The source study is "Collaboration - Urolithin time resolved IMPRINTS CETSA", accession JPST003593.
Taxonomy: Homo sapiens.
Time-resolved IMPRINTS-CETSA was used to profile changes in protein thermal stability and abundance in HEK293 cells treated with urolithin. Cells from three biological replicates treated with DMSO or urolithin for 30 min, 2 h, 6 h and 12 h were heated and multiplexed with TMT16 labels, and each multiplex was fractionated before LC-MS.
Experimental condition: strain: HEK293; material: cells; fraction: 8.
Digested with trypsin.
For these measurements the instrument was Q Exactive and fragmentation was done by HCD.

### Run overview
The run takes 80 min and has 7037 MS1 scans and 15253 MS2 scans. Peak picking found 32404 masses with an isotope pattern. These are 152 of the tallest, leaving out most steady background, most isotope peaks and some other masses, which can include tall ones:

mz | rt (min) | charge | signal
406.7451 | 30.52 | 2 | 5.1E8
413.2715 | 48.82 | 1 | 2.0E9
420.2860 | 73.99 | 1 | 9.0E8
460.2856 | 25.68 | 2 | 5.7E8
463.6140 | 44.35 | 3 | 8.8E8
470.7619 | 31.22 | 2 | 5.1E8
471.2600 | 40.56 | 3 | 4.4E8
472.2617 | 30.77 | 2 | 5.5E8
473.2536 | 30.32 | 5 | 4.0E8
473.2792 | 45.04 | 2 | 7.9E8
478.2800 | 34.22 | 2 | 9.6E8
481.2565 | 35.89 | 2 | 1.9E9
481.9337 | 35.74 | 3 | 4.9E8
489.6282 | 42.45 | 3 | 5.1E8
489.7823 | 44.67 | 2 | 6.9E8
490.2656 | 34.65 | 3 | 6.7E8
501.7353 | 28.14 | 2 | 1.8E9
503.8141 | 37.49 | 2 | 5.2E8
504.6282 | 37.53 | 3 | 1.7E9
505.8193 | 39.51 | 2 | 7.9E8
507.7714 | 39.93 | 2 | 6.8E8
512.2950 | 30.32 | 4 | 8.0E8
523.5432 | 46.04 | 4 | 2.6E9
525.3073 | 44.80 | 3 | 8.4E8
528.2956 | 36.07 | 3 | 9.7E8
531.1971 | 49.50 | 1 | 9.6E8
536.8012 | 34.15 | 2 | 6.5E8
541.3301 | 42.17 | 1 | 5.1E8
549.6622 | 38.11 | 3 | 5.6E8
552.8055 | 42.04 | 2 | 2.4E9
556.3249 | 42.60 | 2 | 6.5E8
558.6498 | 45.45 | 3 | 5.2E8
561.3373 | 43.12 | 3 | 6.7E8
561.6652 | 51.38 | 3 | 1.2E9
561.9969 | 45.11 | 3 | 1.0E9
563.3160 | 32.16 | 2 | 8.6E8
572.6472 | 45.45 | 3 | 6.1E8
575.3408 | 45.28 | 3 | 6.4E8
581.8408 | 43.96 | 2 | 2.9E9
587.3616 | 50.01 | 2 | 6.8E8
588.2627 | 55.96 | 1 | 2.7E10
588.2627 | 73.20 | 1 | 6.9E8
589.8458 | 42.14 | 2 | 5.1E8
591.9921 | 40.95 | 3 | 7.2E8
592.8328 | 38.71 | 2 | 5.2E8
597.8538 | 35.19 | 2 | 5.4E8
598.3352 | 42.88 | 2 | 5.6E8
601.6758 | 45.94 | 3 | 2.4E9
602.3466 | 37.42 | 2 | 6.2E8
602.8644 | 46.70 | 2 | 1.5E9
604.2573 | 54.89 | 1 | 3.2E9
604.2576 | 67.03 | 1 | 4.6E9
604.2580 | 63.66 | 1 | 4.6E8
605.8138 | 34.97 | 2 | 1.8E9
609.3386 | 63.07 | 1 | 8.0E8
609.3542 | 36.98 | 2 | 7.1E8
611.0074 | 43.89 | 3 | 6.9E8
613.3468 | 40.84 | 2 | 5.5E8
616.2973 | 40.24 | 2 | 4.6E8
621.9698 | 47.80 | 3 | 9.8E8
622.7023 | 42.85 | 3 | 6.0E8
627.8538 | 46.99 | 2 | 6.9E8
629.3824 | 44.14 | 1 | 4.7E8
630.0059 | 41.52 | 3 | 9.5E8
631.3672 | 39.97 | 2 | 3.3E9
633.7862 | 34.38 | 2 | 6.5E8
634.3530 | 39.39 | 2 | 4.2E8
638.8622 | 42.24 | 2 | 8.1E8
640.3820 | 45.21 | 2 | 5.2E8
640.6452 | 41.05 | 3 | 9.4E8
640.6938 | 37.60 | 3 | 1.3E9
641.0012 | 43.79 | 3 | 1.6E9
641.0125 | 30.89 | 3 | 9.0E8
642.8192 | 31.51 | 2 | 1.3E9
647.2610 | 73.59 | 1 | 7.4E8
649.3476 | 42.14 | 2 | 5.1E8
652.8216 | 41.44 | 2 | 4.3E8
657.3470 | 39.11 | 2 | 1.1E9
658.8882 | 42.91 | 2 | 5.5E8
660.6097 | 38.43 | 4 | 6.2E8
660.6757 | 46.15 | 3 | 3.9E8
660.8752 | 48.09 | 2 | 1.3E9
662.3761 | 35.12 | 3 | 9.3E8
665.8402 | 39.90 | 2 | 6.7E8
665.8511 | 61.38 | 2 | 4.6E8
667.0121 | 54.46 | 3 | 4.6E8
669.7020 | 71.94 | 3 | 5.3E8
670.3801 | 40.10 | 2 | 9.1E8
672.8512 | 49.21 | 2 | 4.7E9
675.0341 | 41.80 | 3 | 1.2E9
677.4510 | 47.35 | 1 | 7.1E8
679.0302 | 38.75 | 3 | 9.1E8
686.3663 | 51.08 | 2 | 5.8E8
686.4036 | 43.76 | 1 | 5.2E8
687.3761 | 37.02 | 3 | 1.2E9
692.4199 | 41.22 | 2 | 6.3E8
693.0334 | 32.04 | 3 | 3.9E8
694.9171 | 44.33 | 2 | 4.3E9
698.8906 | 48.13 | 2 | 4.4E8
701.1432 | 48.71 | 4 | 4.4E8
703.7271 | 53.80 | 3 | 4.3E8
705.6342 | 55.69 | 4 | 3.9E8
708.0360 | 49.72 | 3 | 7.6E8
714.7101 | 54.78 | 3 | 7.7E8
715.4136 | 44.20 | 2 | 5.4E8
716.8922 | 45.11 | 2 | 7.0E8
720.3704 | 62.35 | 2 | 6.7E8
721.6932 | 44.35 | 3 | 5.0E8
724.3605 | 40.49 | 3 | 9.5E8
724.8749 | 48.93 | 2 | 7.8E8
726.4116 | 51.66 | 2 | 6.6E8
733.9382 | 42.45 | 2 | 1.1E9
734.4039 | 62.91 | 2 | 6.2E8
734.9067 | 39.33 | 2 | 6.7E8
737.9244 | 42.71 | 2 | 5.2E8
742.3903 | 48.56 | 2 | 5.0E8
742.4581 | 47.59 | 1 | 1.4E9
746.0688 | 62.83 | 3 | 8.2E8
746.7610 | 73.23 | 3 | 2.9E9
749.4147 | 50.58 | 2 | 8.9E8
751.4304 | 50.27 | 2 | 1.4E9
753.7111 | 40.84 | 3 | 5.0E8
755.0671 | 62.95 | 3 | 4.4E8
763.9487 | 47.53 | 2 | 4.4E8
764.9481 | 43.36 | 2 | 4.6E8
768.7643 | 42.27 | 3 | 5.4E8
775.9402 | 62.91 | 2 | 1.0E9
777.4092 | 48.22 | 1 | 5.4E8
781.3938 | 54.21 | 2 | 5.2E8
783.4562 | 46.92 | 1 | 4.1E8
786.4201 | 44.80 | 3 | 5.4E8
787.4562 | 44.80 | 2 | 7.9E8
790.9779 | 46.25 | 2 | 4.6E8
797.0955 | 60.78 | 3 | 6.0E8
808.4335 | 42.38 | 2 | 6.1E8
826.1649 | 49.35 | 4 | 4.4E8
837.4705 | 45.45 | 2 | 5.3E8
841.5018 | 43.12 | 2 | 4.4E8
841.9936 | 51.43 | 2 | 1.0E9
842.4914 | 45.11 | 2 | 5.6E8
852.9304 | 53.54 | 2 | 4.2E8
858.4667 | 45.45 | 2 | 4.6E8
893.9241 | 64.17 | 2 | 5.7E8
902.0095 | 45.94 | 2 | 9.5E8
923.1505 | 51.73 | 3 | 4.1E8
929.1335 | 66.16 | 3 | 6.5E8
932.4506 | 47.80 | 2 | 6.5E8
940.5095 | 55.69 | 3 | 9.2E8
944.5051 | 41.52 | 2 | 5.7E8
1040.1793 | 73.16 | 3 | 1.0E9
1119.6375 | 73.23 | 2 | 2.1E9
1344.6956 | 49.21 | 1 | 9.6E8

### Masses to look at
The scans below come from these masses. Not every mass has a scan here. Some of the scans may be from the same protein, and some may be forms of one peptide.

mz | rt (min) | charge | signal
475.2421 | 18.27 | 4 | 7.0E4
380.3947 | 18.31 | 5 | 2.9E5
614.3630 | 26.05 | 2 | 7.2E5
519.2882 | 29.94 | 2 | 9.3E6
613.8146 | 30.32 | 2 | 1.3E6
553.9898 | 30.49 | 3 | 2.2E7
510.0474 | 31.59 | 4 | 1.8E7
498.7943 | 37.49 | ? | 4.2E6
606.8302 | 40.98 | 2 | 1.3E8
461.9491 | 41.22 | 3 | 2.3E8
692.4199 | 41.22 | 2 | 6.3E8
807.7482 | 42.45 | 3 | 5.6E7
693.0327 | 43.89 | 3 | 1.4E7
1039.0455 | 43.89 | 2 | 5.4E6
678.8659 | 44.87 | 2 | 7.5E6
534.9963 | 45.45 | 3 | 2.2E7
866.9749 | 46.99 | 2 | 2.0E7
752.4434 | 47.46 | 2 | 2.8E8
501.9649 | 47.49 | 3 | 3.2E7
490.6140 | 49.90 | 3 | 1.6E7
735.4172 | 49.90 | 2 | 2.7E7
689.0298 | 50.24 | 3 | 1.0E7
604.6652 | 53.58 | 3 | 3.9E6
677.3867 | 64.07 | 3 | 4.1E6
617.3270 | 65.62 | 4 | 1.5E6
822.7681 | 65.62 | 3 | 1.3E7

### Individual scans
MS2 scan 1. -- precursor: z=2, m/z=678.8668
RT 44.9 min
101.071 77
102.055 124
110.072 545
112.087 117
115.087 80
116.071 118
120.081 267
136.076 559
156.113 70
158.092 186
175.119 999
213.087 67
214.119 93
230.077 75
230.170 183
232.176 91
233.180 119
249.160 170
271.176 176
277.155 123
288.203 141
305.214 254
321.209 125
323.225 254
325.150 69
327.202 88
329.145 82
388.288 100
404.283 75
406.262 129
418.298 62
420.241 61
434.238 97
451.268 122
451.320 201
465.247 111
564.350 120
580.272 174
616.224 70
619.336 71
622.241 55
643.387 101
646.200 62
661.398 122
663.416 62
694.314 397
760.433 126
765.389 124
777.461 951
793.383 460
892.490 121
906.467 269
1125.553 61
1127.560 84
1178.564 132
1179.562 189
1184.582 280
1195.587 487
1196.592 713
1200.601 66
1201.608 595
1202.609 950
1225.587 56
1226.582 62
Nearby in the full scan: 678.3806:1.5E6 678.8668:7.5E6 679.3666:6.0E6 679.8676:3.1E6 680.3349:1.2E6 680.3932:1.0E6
Best match: (+304.21)-C(+57.02)N(+0.98)NVLYIR
Certainty: 99%
Labelled peaks: 112.09 is immonium R-17, 136.08 is immonium Y, 158.09 is y1-17, 175.12 is y1, 271.18 is y2-17, 288.20 is y2, 305.21 is tag ion, 327.20 is internal-NVL, 329.15 is internal-N(+0.98)NV, 434.24 is y3-17, 451.27 is y3, 465.25 is b1, 564.35 is y4, 580.27 is b2, 663.42 is y5, 694.31 is b3, 760.43 is y6-17, 765.39 is a4, 777.46 is y6, 793.38 is b4, 892.49 is y7, 906.47 is b5

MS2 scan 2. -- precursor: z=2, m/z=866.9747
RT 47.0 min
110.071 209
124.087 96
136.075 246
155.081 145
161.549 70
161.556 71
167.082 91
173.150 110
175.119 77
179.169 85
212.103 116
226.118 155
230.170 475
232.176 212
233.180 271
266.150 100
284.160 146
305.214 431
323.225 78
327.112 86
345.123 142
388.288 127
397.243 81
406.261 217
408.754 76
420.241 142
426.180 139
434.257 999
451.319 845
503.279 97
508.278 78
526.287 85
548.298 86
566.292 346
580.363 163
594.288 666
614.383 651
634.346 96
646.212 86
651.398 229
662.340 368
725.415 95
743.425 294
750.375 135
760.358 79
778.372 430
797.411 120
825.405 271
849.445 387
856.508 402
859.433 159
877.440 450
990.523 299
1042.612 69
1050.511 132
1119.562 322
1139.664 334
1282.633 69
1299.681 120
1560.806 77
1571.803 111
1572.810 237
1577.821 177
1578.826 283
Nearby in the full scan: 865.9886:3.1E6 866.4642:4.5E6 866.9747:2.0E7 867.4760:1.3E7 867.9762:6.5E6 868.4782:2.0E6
Best match: (+304.21)-EC(+57.02)PSVLEYK(+304.21)
Certainty: 99%
Labelled peaks: 136.08 is immonium Y, 266.15 is internal-PSV-18, 284.16 is internal-PSV, 305.21 is tag ion, 327.11 is internal-C(+57.02)PS-18, 345.12 is internal-C(+57.02)PS, 397.24 is internal-PSVL, 406.26 is a1, 420.24 is y4-17^2, 434.26 is b1, 451.32 is y1, 526.29 is internal-PSVLE, 566.29 is a2, 594.29 is b2, 614.38 is y2, 725.42 is y3-18, 743.43 is y3, 750.38 is a4, 760.36 is b4-18, 778.37 is b4, 849.45 is a5, 856.51 is y4, 859.43 is b5-18, 877.44 is b5, 990.52 is b6, 1042.61 is y6, 1119.56 is b7, 1139.66 is y7, 1282.63 is b8, 1299.68 is y8

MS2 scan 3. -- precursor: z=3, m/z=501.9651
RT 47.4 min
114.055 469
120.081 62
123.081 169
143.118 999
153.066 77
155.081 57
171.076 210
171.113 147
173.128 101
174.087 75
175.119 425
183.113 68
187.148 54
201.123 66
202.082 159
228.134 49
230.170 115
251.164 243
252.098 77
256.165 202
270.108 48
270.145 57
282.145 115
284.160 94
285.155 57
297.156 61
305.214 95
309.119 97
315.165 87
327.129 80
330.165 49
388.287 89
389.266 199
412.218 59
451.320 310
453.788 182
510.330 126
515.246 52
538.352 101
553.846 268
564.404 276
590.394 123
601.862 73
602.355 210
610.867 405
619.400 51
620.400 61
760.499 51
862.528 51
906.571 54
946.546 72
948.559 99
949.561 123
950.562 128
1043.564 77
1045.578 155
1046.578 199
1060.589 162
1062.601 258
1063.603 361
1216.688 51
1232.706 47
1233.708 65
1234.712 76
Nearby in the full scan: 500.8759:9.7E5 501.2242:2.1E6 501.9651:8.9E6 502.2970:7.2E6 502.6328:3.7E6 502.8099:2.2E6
Best match: (+42.01)-AGLNSLEAVK(+304.21)R
Certainty: 99%
Labelled peaks: 114.06 is b1, 153.07 is b2-18, 171.08 is b2, 175.12 is y1, 256.17 is a3, 284.16 is b3, 285.16 is internal-GLN, 297.16 is internal-LNS-18, 305.21 is tag ion, 315.17 is internal-LNS, 330.17 is internal-SLE, 389.27 is y4^2, 453.79 is y5^2, 510.33 is y6^2, 553.85 is y7^2, 590.39 is y2-17, 601.86 is y8-18^2, 602.36 is y8-17^2, 610.87 is y8^2, 760.50 is y4-17, 906.57 is y5

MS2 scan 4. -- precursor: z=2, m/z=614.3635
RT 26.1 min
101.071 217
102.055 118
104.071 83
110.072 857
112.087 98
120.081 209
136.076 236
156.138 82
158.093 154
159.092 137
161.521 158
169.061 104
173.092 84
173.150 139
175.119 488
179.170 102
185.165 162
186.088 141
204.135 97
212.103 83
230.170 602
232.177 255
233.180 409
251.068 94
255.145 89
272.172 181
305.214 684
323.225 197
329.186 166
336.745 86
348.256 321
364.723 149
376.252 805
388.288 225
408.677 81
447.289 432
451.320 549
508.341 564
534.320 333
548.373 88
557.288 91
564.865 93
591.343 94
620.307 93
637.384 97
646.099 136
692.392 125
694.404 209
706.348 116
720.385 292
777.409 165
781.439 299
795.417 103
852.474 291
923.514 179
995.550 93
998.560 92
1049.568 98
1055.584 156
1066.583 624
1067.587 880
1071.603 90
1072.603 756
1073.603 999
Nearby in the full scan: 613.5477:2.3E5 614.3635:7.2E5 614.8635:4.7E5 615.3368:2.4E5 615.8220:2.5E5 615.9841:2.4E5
Best match: (+304.21)-AASGEGK(+304.21)
Certainty: 90%
Labelled peaks: 102.06 is immonium E, 305.21 is tag ion, 348.26 is a1, 376.25 is b1, 447.29 is b2, 451.32 is y1, 508.34 is y2, 534.32 is b3, 591.34 is b4, 637.38 is y3, 692.39 is a5, 694.40 is y4, 720.39 is b5, 777.41 is b6, 781.44 is y5, 852.47 is y6

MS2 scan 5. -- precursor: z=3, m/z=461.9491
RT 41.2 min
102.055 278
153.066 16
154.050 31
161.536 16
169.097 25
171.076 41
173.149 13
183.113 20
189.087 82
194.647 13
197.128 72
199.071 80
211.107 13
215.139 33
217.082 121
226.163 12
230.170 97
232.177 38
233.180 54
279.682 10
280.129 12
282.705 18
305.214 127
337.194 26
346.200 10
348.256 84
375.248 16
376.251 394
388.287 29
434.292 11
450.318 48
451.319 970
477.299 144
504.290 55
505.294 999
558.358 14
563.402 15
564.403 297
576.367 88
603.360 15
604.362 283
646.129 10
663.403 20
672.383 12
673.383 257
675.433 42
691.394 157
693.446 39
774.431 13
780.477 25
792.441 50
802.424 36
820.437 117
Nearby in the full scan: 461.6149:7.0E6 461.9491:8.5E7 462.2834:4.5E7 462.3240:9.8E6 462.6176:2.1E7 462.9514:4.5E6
Best match: (+304.21)-AEVSELK(+304.21)
Certainty: 99%
Labelled peaks: 102.06 is immonium E, 189.09 is internal-SE-28, 199.07 is internal-SE-18, 217.08 is internal-SE, 226.16 is y1^2, 282.71 is y2^2, 305.21 is tag ion, 348.26 is a1, 376.25 is b1, 434.29 is y1-17, 451.32 is y1, 477.30 is a2, 505.29 is b2, 564.40 is y2, 576.37 is a3, 604.36 is b3, 663.40 is a4, 673.38 is b4-18, 675.43 is y3-18, 691.39 is b4, 693.45 is y3, 780.48 is y4, 792.44 is a5, 802.42 is b5-18, 820.44 is b5

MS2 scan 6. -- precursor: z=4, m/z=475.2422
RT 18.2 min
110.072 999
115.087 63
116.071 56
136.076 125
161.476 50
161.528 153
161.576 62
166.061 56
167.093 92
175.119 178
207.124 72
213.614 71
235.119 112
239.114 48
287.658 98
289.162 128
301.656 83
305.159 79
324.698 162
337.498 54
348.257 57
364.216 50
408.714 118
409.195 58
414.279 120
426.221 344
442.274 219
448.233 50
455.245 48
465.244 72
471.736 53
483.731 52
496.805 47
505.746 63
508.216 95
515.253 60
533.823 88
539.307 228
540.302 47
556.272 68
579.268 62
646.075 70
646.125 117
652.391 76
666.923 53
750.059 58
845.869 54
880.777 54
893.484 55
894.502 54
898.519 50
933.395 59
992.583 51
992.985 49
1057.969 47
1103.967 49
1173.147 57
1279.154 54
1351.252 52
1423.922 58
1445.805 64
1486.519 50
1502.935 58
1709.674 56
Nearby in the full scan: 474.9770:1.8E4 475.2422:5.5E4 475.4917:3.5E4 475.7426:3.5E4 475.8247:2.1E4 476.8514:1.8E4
Best match: (+304.21)-C(+57.02)HTTHSM(+15.99)ALIHNR
Certainty: 99%
Labelled peaks: 110.07 is immonium H, 175.12 is y1, 213.61 is y3^2, 289.16 is y2, 301.66 is b2^2, 409.20 is y3-17, 426.22 is y3, 465.24 is b1, 505.75 is b6-18^2, 539.31 is y4, 579.27 is b7-18^2, 652.39 is y5

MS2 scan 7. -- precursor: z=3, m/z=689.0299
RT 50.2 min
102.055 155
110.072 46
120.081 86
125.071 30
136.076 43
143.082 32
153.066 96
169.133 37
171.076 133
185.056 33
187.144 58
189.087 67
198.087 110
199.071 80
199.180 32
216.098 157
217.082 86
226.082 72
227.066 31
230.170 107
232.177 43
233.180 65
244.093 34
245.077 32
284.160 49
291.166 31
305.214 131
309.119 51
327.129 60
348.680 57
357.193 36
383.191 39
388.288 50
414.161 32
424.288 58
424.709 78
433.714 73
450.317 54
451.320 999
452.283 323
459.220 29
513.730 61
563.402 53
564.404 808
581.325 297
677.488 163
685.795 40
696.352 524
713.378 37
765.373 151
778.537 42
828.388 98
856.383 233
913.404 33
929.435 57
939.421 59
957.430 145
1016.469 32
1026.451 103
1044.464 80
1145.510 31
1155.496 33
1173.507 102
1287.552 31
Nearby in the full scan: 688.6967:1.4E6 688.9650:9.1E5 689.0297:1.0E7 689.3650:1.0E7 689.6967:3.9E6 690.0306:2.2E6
Best match: (+304.21)-FEDC(+57.02)TSENTLIK(+304.21)
Certainty: 99%
Labelled peaks: 102.06 is immonium E, 120.08 is immonium F, 171.08 is internal-TS-18, 189.09 is internal-TS, 198.09 is internal-NT-18, 199.07 is internal-SE-18, 216.10 is internal-NT, 217.08 is internal-SE, 226.08 is internal-EN-18, 227.07 is internal-ED-18, 244.09 is internal-EN, 245.08 is internal-ED, 305.21 is tag ion, 424.29 is a1, 451.32 is y1, 452.28 is b1, 564.40 is y2, 581.33 is b2, 677.49 is y3, 696.35 is b3, 778.54 is y4, 828.39 is a4, 856.38 is b4, 929.44 is a5, 939.42 is b5-18, 957.43 is b5, 1016.47 is a6, 1026.45 is b6-18, 1044.46 is b6, 1145.51 is a7, 1155.50 is b7-18, 1173.51 is b7, 1287.55 is b8

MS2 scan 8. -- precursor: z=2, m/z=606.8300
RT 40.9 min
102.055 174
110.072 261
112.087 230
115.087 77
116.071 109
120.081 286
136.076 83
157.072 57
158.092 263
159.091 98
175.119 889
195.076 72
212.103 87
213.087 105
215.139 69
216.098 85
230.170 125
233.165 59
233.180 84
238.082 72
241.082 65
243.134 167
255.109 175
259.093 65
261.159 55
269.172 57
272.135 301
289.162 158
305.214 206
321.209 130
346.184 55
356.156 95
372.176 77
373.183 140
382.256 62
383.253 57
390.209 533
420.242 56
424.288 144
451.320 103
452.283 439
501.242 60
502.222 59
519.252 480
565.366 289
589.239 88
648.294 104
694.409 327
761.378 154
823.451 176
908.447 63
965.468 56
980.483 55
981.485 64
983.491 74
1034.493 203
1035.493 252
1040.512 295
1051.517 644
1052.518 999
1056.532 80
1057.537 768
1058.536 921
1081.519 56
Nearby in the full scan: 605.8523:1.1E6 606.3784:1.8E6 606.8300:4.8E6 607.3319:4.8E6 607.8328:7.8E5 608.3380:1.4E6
Best match: (+304.21)-FLEETNR
Certainty: 99%
Labelled peaks: 102.06 is immonium E, 112.09 is immonium R-17, 120.08 is immonium F, 158.09 is y1-17, 175.12 is y1, 272.14 is y2-17, 289.16 is y2, 305.21 is tag ion, 372.18 is internal-LEE, 373.18 is y3-17, 390.21 is y3, 424.29 is a1, 452.28 is b1, 501.24 is y4-18, 502.22 is y4-17, 519.25 is y4, 565.37 is b2, 648.29 is y5, 694.41 is b3, 761.38 is y6, 823.45 is b4

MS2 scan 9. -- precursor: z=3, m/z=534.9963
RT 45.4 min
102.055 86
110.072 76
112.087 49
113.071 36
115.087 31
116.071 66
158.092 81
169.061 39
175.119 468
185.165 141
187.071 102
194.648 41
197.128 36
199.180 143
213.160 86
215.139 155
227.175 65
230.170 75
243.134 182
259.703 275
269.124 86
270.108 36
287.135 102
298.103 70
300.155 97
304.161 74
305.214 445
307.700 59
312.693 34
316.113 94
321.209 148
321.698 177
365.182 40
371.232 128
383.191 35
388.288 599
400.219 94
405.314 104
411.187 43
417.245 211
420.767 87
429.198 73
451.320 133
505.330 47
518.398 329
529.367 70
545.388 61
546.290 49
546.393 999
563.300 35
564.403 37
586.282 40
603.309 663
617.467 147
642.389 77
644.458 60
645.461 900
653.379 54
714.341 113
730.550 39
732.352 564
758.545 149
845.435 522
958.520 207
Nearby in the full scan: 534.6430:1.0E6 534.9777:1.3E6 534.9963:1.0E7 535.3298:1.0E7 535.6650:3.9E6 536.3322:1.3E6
Best match: K(+304.21)LVILEGELER
Certainty: 75%
Also possible: (+304.21)-KLVILEGELER (20%)
The site of the modification is ambiguous.
Labelled peaks, assuming the first: 102.06 is immonium E, 112.09 is immonium R-17, 158.09 is y1-17, 169.06 is internal-EG-18, 175.12 is y1, 185.17 is internal-LV-28, 187.07 is internal-EG, 199.18 is internal-IL-28, 213.16 is internal-LV, 215.14 is internal-LE-28, 227.18 is internal-IL, 243.13 is internal-LE, 287.14 is y2-17, 298.10 is internal-EGE-18, 300.16 is internal-LEG, 304.16 is y2, 305.21 is tag ion, 316.11 is internal-EGE, 400.22 is y3-17, 405.31 is a1, 417.25 is y3, 429.20 is internal-LEGE, 518.40 is a2, 529.37 is b2-17, 546.29 is y4, 546.39 is b2, 586.28 is y5-17, 603.31 is y5, 617.47 is a3, 645.46 is b3, 714.34 is y6-18, 730.55 is a4, 732.35 is y6, 758.55 is b4, 845.44 is y7, 958.52 is y8

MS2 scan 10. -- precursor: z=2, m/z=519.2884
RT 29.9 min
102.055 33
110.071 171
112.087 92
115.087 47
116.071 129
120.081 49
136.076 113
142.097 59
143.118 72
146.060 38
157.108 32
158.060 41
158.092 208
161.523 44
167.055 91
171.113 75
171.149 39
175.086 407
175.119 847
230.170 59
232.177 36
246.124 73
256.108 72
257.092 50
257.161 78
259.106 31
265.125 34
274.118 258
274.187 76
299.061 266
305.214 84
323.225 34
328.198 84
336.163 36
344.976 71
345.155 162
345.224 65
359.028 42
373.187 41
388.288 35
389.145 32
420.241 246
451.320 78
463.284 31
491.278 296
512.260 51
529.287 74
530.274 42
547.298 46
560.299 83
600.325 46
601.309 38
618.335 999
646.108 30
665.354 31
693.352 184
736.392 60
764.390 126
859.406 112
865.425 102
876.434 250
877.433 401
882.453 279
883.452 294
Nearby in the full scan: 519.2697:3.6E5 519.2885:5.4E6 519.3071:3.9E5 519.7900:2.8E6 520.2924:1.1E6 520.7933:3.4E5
Best match: (+304.21)-EGAMAVR
Certainty: 55%
Labelled peaks: 102.06 is immonium E, 112.09 is immonium R-17, 157.11 is y1-18, 158.09 is y1-17, 175.12 is y1, 257.16 is y2-17, 274.19 is y2, 305.21 is tag ion, 328.20 is y3-17, 345.22 is y3, 373.19 is internal-AMAV, 463.28 is a2, 491.28 is b2, 530.27 is y5-17, 547.30 is y5, 693.35 is b4, 736.39 is a5, 764.39 is b5

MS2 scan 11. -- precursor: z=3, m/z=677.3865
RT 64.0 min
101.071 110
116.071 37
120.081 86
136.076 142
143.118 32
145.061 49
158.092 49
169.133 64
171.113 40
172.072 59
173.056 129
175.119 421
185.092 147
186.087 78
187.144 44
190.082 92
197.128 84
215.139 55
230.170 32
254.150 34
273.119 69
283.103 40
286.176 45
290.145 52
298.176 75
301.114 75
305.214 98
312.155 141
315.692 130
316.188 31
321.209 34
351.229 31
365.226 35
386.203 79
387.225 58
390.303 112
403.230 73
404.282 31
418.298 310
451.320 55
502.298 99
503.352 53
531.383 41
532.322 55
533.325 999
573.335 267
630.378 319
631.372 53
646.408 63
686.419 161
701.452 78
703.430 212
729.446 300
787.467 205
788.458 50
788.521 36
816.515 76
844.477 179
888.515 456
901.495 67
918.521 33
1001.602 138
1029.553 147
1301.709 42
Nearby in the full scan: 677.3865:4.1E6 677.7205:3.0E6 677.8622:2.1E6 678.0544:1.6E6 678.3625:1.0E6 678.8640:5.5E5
Best match: (+304.21)-IDPVN(+0.98)GQITTIAVLDR
Certainty: 99%
Labelled peaks: 101.07 is immonium Q, 143.12 is internal-AV-28, 145.06 is internal-N(+0.98)G-28, 158.09 is y1-17, 169.13 is internal-PV-28, 171.11 is internal-AV, 173.06 is internal-N(+0.98)G, 175.12 is y1, 186.09 is internal-GQ, 187.14 is internal-IT-28, 197.13 is internal-PV, 215.14 is internal-IT, 273.12 is y2-17, 286.18 is internal-TIA, 290.15 is y2, 298.18 is internal-ITT-18, 301.11 is internal-N(+0.98)GQ, 305.21 is tag ion, 312.16 is internal-DPV, 316.19 is internal-ITT, 386.20 is y3-17, 387.23 is internal-TTIA, 390.30 is a1, 403.23 is y3, 418.30 is b1, 502.30 is y4, 533.33 is b2, 573.34 is y5, 630.38 is b3, 686.42 is y6, 701.45 is a4, 729.45 is b4, 787.47 is y7, 844.48 is b5, 888.52 is y8, 901.50 is b6, 1001.60 is y9, 1029.55 is b7, 1301.71 is y12

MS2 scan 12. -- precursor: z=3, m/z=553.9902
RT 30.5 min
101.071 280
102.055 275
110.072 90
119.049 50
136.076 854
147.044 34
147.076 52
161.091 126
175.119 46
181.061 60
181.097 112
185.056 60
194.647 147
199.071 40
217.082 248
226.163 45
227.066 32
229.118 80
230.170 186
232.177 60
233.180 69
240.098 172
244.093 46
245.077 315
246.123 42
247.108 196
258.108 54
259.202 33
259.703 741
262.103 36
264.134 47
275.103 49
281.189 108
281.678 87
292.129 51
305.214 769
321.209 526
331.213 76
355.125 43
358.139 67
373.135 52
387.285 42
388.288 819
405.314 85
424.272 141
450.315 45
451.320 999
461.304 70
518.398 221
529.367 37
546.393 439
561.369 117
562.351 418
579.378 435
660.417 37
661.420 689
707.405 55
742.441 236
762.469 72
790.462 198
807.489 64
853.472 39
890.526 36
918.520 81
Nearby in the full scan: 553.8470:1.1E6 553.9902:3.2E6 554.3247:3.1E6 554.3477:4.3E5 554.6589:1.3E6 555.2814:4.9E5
Best match: K(+304.21)LDEQYQK(+304.21)
Certainty: 85%
Labelled peaks: 101.07 is immonium Q, 102.06 is immonium E, 136.08 is immonium Y, 217.08 is internal-DE-28, 226.16 is y1^2, 227.07 is internal-DE-18, 229.12 is internal-LD, 240.10 is internal-EQ-18, 245.08 is internal-DE, 258.11 is internal-EQ, 264.13 is internal-QY-28, 281.68 is y2-17^2, 292.13 is internal-QY, 305.21 is tag ion, 331.21 is b3^2, 355.13 is internal-DEQ-18, 373.14 is internal-DEQ, 405.31 is a1, 451.32 is y1, 518.40 is a2, 529.37 is b2-17, 546.39 is b2, 561.37 is y2-18, 562.35 is y2-17, 579.38 is y2, 661.42 is b3, 742.44 is y3, 762.47 is a4, 790.46 is b4, 853.47 is y4-17, 890.53 is a5, 918.52 is b5

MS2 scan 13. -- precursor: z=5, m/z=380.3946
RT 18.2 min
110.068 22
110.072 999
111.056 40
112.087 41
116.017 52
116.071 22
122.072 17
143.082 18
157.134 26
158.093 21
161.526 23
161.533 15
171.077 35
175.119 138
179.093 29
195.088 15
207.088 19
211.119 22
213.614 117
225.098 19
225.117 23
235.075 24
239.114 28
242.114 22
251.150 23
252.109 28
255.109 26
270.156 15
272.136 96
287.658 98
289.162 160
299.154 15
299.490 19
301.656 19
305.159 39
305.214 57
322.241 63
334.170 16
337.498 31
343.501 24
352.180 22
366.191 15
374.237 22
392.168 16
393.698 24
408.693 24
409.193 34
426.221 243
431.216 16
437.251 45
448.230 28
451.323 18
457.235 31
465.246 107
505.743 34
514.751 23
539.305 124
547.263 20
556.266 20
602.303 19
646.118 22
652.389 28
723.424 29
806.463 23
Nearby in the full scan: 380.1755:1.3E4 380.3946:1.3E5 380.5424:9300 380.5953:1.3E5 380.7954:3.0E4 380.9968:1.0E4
Same neutral mass as scan 6, in a different charge state and at about the same time. Shared peaks include that scan's b1, b2^2, y1, y2, y3, y3^2, y4 and y5.
Best match: (+304.21)-C(+57.02)HTTHSM(+15.99)ALIHNR
Certainty: 99%
Labelled peaks: 110.07 is immonium H, 112.09 is immonium R-17, 158.09 is y1-17, 175.12 is y1, 207.09 is internal-HS-18, 211.12 is internal-HT-28, 213.61 is y3^2, 225.10 is internal-HS, 235.08 is internal-SM(+15.99), 239.11 is internal-HT, 251.15 is internal-IH, 252.11 is internal-HN, 270.16 is y4^2, 272.14 is y2-17, 289.16 is y2, 301.66 is b2^2, 305.21 is tag ion, 343.50 is b6^3, 352.18 is b3^2, 393.70 is b4-18^2, 409.19 is y3-17, 426.22 is y3, 437.25 is a1, 465.25 is b1, 505.74 is b6-18^2, 514.75 is b6^2, 539.31 is y4, 602.30 is b2, 652.39 is y5, 723.42 is y6, 806.46 is y7-64

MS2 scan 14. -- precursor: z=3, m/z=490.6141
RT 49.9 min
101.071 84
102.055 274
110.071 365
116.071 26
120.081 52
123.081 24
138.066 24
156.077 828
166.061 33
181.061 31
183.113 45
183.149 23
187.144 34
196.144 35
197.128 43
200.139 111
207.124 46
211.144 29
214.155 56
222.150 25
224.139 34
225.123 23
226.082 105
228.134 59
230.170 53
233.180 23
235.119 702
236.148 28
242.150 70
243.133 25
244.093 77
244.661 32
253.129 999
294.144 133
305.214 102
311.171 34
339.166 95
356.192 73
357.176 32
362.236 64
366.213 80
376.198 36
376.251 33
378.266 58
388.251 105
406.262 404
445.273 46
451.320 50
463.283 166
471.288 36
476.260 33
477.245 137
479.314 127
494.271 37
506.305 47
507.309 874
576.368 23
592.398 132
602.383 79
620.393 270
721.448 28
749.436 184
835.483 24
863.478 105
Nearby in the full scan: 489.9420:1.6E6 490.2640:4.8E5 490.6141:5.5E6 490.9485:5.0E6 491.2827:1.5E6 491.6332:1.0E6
Best match: (+304.21)-TTIENIQLPH
Certainty: 99%
Labelled peaks: 101.07 is immonium Q, 102.06 is immonium E, 110.07 is immonium H, 138.07 is y1-18, 156.08 is y1, 183.15 is internal-LP-28, 200.14 is internal-NI-28, 211.14 is internal-LP, 214.16 is internal-IQ-28, 225.12 is internal-IE-18, 226.08 is internal-EN-18, 228.13 is internal-NI, 235.12 is y2-18, 242.15 is internal-IQ, 243.13 is internal-IE, 244.09 is internal-EN, 253.13 is y2, 305.21 is tag ion, 339.17 is internal-IEN-18, 356.19 is internal-NIQ, 357.18 is internal-IEN, 366.21 is y3, 378.27 is a1, 406.26 is b1, 476.26 is y4-18, 477.25 is y4-17, 479.31 is a2, 494.27 is y4, 507.31 is b2, 592.40 is a3, 602.38 is b3-18, 620.39 is b3, 749.44 is b4, 835.48 is a5, 863.48 is b5

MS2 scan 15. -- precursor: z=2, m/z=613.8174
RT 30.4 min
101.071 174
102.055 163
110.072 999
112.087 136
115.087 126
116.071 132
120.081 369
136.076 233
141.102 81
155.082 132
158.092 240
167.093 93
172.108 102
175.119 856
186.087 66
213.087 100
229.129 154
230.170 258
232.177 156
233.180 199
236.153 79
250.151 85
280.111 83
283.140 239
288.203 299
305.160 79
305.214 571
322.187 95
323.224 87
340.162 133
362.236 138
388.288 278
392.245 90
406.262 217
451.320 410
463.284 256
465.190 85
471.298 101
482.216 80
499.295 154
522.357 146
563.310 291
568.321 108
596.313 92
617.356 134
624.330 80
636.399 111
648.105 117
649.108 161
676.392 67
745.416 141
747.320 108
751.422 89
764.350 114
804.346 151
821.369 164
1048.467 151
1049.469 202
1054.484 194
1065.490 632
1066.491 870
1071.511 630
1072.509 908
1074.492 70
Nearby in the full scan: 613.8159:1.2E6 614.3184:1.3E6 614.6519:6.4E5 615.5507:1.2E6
Best match: (+304.21)-TGPGQC(+57.02)FR
Certainty: 99%
Labelled peaks: 101.07 is immonium Q, 112.09 is immonium R-17, 120.08 is immonium F, 158.09 is y1-17, 175.12 is y1, 283.14 is internal-PGQ, 305.16 is y2-17, 305.21 is tag ion, 322.19 is y2, 340.16 is internal-GPGQ, 406.26 is b1, 463.28 is b2, 465.19 is y3-17, 482.22 is y3, 617.36 is b4, 745.42 is b5, 747.32 is y6-17, 764.35 is y6, 804.35 is y7-17, 821.37 is y7

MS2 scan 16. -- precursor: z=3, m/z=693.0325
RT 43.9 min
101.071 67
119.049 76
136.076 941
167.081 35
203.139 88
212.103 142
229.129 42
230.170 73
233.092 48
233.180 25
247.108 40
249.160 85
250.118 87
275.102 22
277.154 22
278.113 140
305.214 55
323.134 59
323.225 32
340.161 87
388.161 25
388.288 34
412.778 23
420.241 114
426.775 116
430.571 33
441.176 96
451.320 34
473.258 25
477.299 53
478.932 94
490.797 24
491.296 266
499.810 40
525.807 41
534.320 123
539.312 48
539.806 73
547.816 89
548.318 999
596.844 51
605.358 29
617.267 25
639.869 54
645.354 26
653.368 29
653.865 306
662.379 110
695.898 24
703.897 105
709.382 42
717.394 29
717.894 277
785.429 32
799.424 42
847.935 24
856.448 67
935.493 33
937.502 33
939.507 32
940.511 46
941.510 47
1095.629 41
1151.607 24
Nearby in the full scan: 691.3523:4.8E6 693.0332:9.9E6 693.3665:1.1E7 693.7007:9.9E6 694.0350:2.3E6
Best match: (+304.21)-DK(+304.21)ENPNQYNYIA
Certainty: 99%
Labelled peaks: 101.07 is immonium Q, 136.08 is immonium Y, 203.14 is y2, 212.10 is internal-NP, 249.16 is internal-YI-28, 250.12 is internal-YN-28, 277.15 is internal-YI, 278.11 is internal-YN, 305.21 is tag ion, 340.16 is internal-PNQ, 420.24 is b1, 426.78 is b2^2, 441.18 is internal-YNY, 491.30 is b3^2, 539.31 is b4-18^2, 539.81 is b4-17^2, 548.32 is b4^2, 596.84 is b5^2, 617.27 is internal-PNQYN, 645.35 is b6-17^2, 653.87 is b6^2, 709.38 is b7-17^2, 717.89 is b7^2, 799.42 is b8^2, 847.94 is b9-17^2, 856.45 is b9^2, 1095.63 is b4

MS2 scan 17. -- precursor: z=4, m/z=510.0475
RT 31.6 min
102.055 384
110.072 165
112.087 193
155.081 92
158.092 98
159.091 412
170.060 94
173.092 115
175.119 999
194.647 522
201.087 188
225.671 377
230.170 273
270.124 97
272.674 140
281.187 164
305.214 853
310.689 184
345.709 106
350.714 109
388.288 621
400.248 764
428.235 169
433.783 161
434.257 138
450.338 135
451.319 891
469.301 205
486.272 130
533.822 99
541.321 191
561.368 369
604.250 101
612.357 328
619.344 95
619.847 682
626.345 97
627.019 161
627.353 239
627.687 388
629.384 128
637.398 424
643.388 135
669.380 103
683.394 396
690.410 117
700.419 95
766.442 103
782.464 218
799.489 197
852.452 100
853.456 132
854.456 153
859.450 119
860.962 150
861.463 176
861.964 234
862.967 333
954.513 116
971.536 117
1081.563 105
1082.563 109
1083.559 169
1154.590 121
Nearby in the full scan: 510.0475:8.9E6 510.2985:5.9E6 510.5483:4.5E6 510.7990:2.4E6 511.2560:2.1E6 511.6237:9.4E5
Best match: (+304.21)-EK(+304.21)AEGDVAALNRR
Certainty: 99%
Labelled peaks: 102.06 is immonium E, 112.09 is immonium R-17, 158.09 is y1-17, 175.12 is y1, 305.21 is tag ion, 350.71 is y6^2, 400.25 is y7^2, 428.24 is y3-17, 433.78 is b2^2, 434.26 is b1, 469.30 is b3^2, 486.27 is y9^2, 533.82 is b4^2, 541.32 is y4-17, 612.36 is y5-17, 619.85 is b6^2, 629.38 is y5, 669.38 is b7^2, 683.39 is y6-17, 690.41 is internal-K(+304.21)AEG, 700.42 is y6, 782.46 is y7-17, 799.49 is y7, 954.51 is y9-17, 971.54 is y9, 1082.56 is y10-18, 1083.56 is y10-17, 1154.59 is y11-17

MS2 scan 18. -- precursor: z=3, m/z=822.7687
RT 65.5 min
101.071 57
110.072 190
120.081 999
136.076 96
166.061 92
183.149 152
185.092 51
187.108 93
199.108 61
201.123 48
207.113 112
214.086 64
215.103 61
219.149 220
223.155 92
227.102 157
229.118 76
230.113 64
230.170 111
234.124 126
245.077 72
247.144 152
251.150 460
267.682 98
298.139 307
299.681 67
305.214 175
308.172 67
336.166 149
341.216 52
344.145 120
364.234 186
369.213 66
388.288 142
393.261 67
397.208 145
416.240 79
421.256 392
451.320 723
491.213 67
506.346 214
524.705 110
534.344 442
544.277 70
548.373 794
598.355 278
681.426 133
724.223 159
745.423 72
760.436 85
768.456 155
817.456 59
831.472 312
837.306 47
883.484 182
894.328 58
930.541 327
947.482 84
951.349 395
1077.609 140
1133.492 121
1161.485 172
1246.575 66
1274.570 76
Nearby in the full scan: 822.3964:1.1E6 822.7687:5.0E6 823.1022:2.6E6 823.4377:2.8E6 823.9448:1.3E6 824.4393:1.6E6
Best match: LHLGIPEAVFVEDVDSFM(+15.99)K(+304.21)
Certainty: 99%
Labelled peaks: 110.07 is immonium H, 120.08 is immonium F, 187.11 is internal-DV-28, 199.11 is internal-PE-28, 201.12 is internal-VE-28, 215.10 is internal-DV, 219.15 is internal-VF-28, 223.16 is a2, 227.10 is internal-PE, 229.12 is internal-VE, 245.08 is internal-ED, 247.14 is internal-VF, 251.15 is b2, 267.68 is y2-64^2, 298.14 is internal-PEA, 299.68 is y2^2, 305.21 is tag ion, 308.17 is internal-HLG, 344.15 is internal-VED, 364.23 is b3, 393.26 is a4, 397.21 is internal-GIPE, 416.24 is b8^2, 421.26 is b4, 451.32 is y1, 491.21 is internal-FVED, 506.35 is a5, 534.34 is b5, 544.28 is internal-PEAVF, 598.36 is y2, 681.43 is y3-64, 745.42 is y3, 760.44 is b7, 768.46 is y4-64, 831.47 is b8, 883.48 is y5-64, 930.54 is b9, 947.48 is y5, 1077.61 is b10

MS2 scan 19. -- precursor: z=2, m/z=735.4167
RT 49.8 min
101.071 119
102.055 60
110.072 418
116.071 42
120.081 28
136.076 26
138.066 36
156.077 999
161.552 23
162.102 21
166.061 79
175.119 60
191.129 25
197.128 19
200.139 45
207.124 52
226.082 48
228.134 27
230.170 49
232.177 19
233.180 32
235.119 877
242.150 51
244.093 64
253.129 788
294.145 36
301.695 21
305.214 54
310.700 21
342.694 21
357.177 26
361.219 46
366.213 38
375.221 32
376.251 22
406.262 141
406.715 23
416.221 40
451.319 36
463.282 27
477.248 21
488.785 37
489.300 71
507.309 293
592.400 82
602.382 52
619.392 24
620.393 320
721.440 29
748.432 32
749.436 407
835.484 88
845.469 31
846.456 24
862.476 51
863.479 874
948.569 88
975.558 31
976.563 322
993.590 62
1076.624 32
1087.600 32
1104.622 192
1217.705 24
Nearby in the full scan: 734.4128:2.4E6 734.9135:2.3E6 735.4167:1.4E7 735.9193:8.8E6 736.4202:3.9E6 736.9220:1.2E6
The same neutral mass as scan 14, at another charge and at about the same time. The peaks in common include that scan's b1, b2, b3, b4, b5, y1, y2 and y3.
Best match: (+304.21)-TTIENIQLPH
Certainty: 99%
Labelled peaks: 101.07 is immonium Q, 102.06 is immonium E, 110.07 is immonium H, 138.07 is y1-18, 156.08 is y1, 200.14 is internal-NI-28, 226.08 is internal-EN-18, 228.13 is internal-NI, 235.12 is y2-18, 242.15 is internal-IQ, 244.09 is internal-EN, 253.13 is y2, 305.21 is tag ion, 357.18 is internal-IEN, 366.21 is y3, 406.26 is b1, 477.25 is y4-17, 489.30 is b2-18, 507.31 is b2, 592.40 is a3, 602.38 is b3-18, 620.39 is b3, 721.44 is a4, 749.44 is b4, 835.48 is a5, 845.47 is b5-18, 846.46 is b5-17, 863.48 is b5, 948.57 is a6, 976.56 is b6, 1076.62 is a7, 1087.60 is b7-17, 1104.62 is b7, 1217.71 is b8

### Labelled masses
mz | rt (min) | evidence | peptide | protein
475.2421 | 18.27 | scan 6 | (+304.21)-C(+57.02)HTTHSM(+15.99)ALIHNR | MCM4
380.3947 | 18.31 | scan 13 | (+304.21)-C(+57.02)HTTHSM(+15.99)ALIHNR | MCM4
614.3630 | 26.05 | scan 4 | (+304.21)-AASGEGK(+304.21) | -
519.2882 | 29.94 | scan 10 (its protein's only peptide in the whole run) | (+304.21)-EGAMAVR (uncertain) | E4F1, if the peptide is right (rests on one peptide)
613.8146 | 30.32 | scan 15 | (+304.21)-TGPGQC(+57.02)FR | DHX38
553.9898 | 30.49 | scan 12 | K(+304.21)LDEQYQK(+304.21) | VBP1
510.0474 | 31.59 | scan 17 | (+304.21)-EK(+304.21)AEGDVAALNRR | TPM4
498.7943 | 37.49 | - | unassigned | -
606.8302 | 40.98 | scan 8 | (+304.21)-FLEETNR | CUL4B
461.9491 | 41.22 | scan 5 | (+304.21)-AEVSELK(+304.21) | TPM4 (or a close relative)
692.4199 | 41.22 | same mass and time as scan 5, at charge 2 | (+304.21)-AEVSELK(+304.21) | TPM4 (or a close relative)
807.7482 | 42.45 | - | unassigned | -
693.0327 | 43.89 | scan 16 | (+304.21)-DK(+304.21)ENPNQYNYIA | CUL4B
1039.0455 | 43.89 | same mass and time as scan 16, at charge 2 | (+304.21)-DK(+304.21)ENPNQYNYIA | CUL4B
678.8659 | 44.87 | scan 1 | (+304.21)-C(+57.02)N(+0.98)NVLYIR | SNRPF
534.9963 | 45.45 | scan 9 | K(+304.21)LVILEGELER (site uncertain) | TPM4 (or a close relative)
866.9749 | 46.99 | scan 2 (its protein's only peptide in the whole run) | (+304.21)-EC(+57.02)PSVLEYK(+304.21) | PSAT1 (rests on one peptide)
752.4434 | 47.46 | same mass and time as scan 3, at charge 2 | (+42.01)-AGLNSLEAVK(+304.21)R | TPM4
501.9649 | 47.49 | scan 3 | (+42.01)-AGLNSLEAVK(+304.21)R | TPM4
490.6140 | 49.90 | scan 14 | (+304.21)-TTIENIQLPH | MCM4
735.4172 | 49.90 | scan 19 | (+304.21)-TTIENIQLPH | MCM4
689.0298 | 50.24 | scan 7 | (+304.21)-FEDC(+57.02)TSENTLIK(+304.21) | DHX38
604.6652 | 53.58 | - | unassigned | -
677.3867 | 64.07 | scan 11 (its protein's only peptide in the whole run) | (+304.21)-IDPVN(+0.98)GQITTIAVLDR | CDH2 (rests on one peptide)
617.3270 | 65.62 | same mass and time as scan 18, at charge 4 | LHLGIPEAVFVEDVDSFM(+15.99)K(+304.21) | VBP1
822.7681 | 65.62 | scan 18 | LHLGIPEAVFVEDVDSFM(+15.99)K(+304.21) | VBP1

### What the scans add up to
- Scans 3, 5, 9 and 17: 4 peptides of Tropomyosin alpha-4 chain (TPM4, P67936). These scans cover residues 2-12, 43-55, 132-142 and 147-153 of its 248 residues. 2 of the peptides could also come from a close relative.
- Scans 6, 13, 14 and 19: 2 peptides of DNA replication licensing factor MCM4 (MCM4, P33991). These scans cover residues 331-343 and 629-638 of its 863 residues.
- Scans 7 and 15: 2 peptides of Pre-mRNA-splicing factor ATP-dependent RNA helicase PRP16 (DHX38, Q92620). These scans cover residues 615-626 and 860-867 of its 1227 residues.
- Scans 8 and 16: 2 peptides of Cullin-4B (CUL4B, Q13620). These scans cover residues 389-395 and 902-913 of its 913 residues.
- Scans 12 and 18: 2 peptides of Prefoldin subunit 3 (VBP1, P61758). These scans cover residues 21-39 and 52-59 of its 197 residues.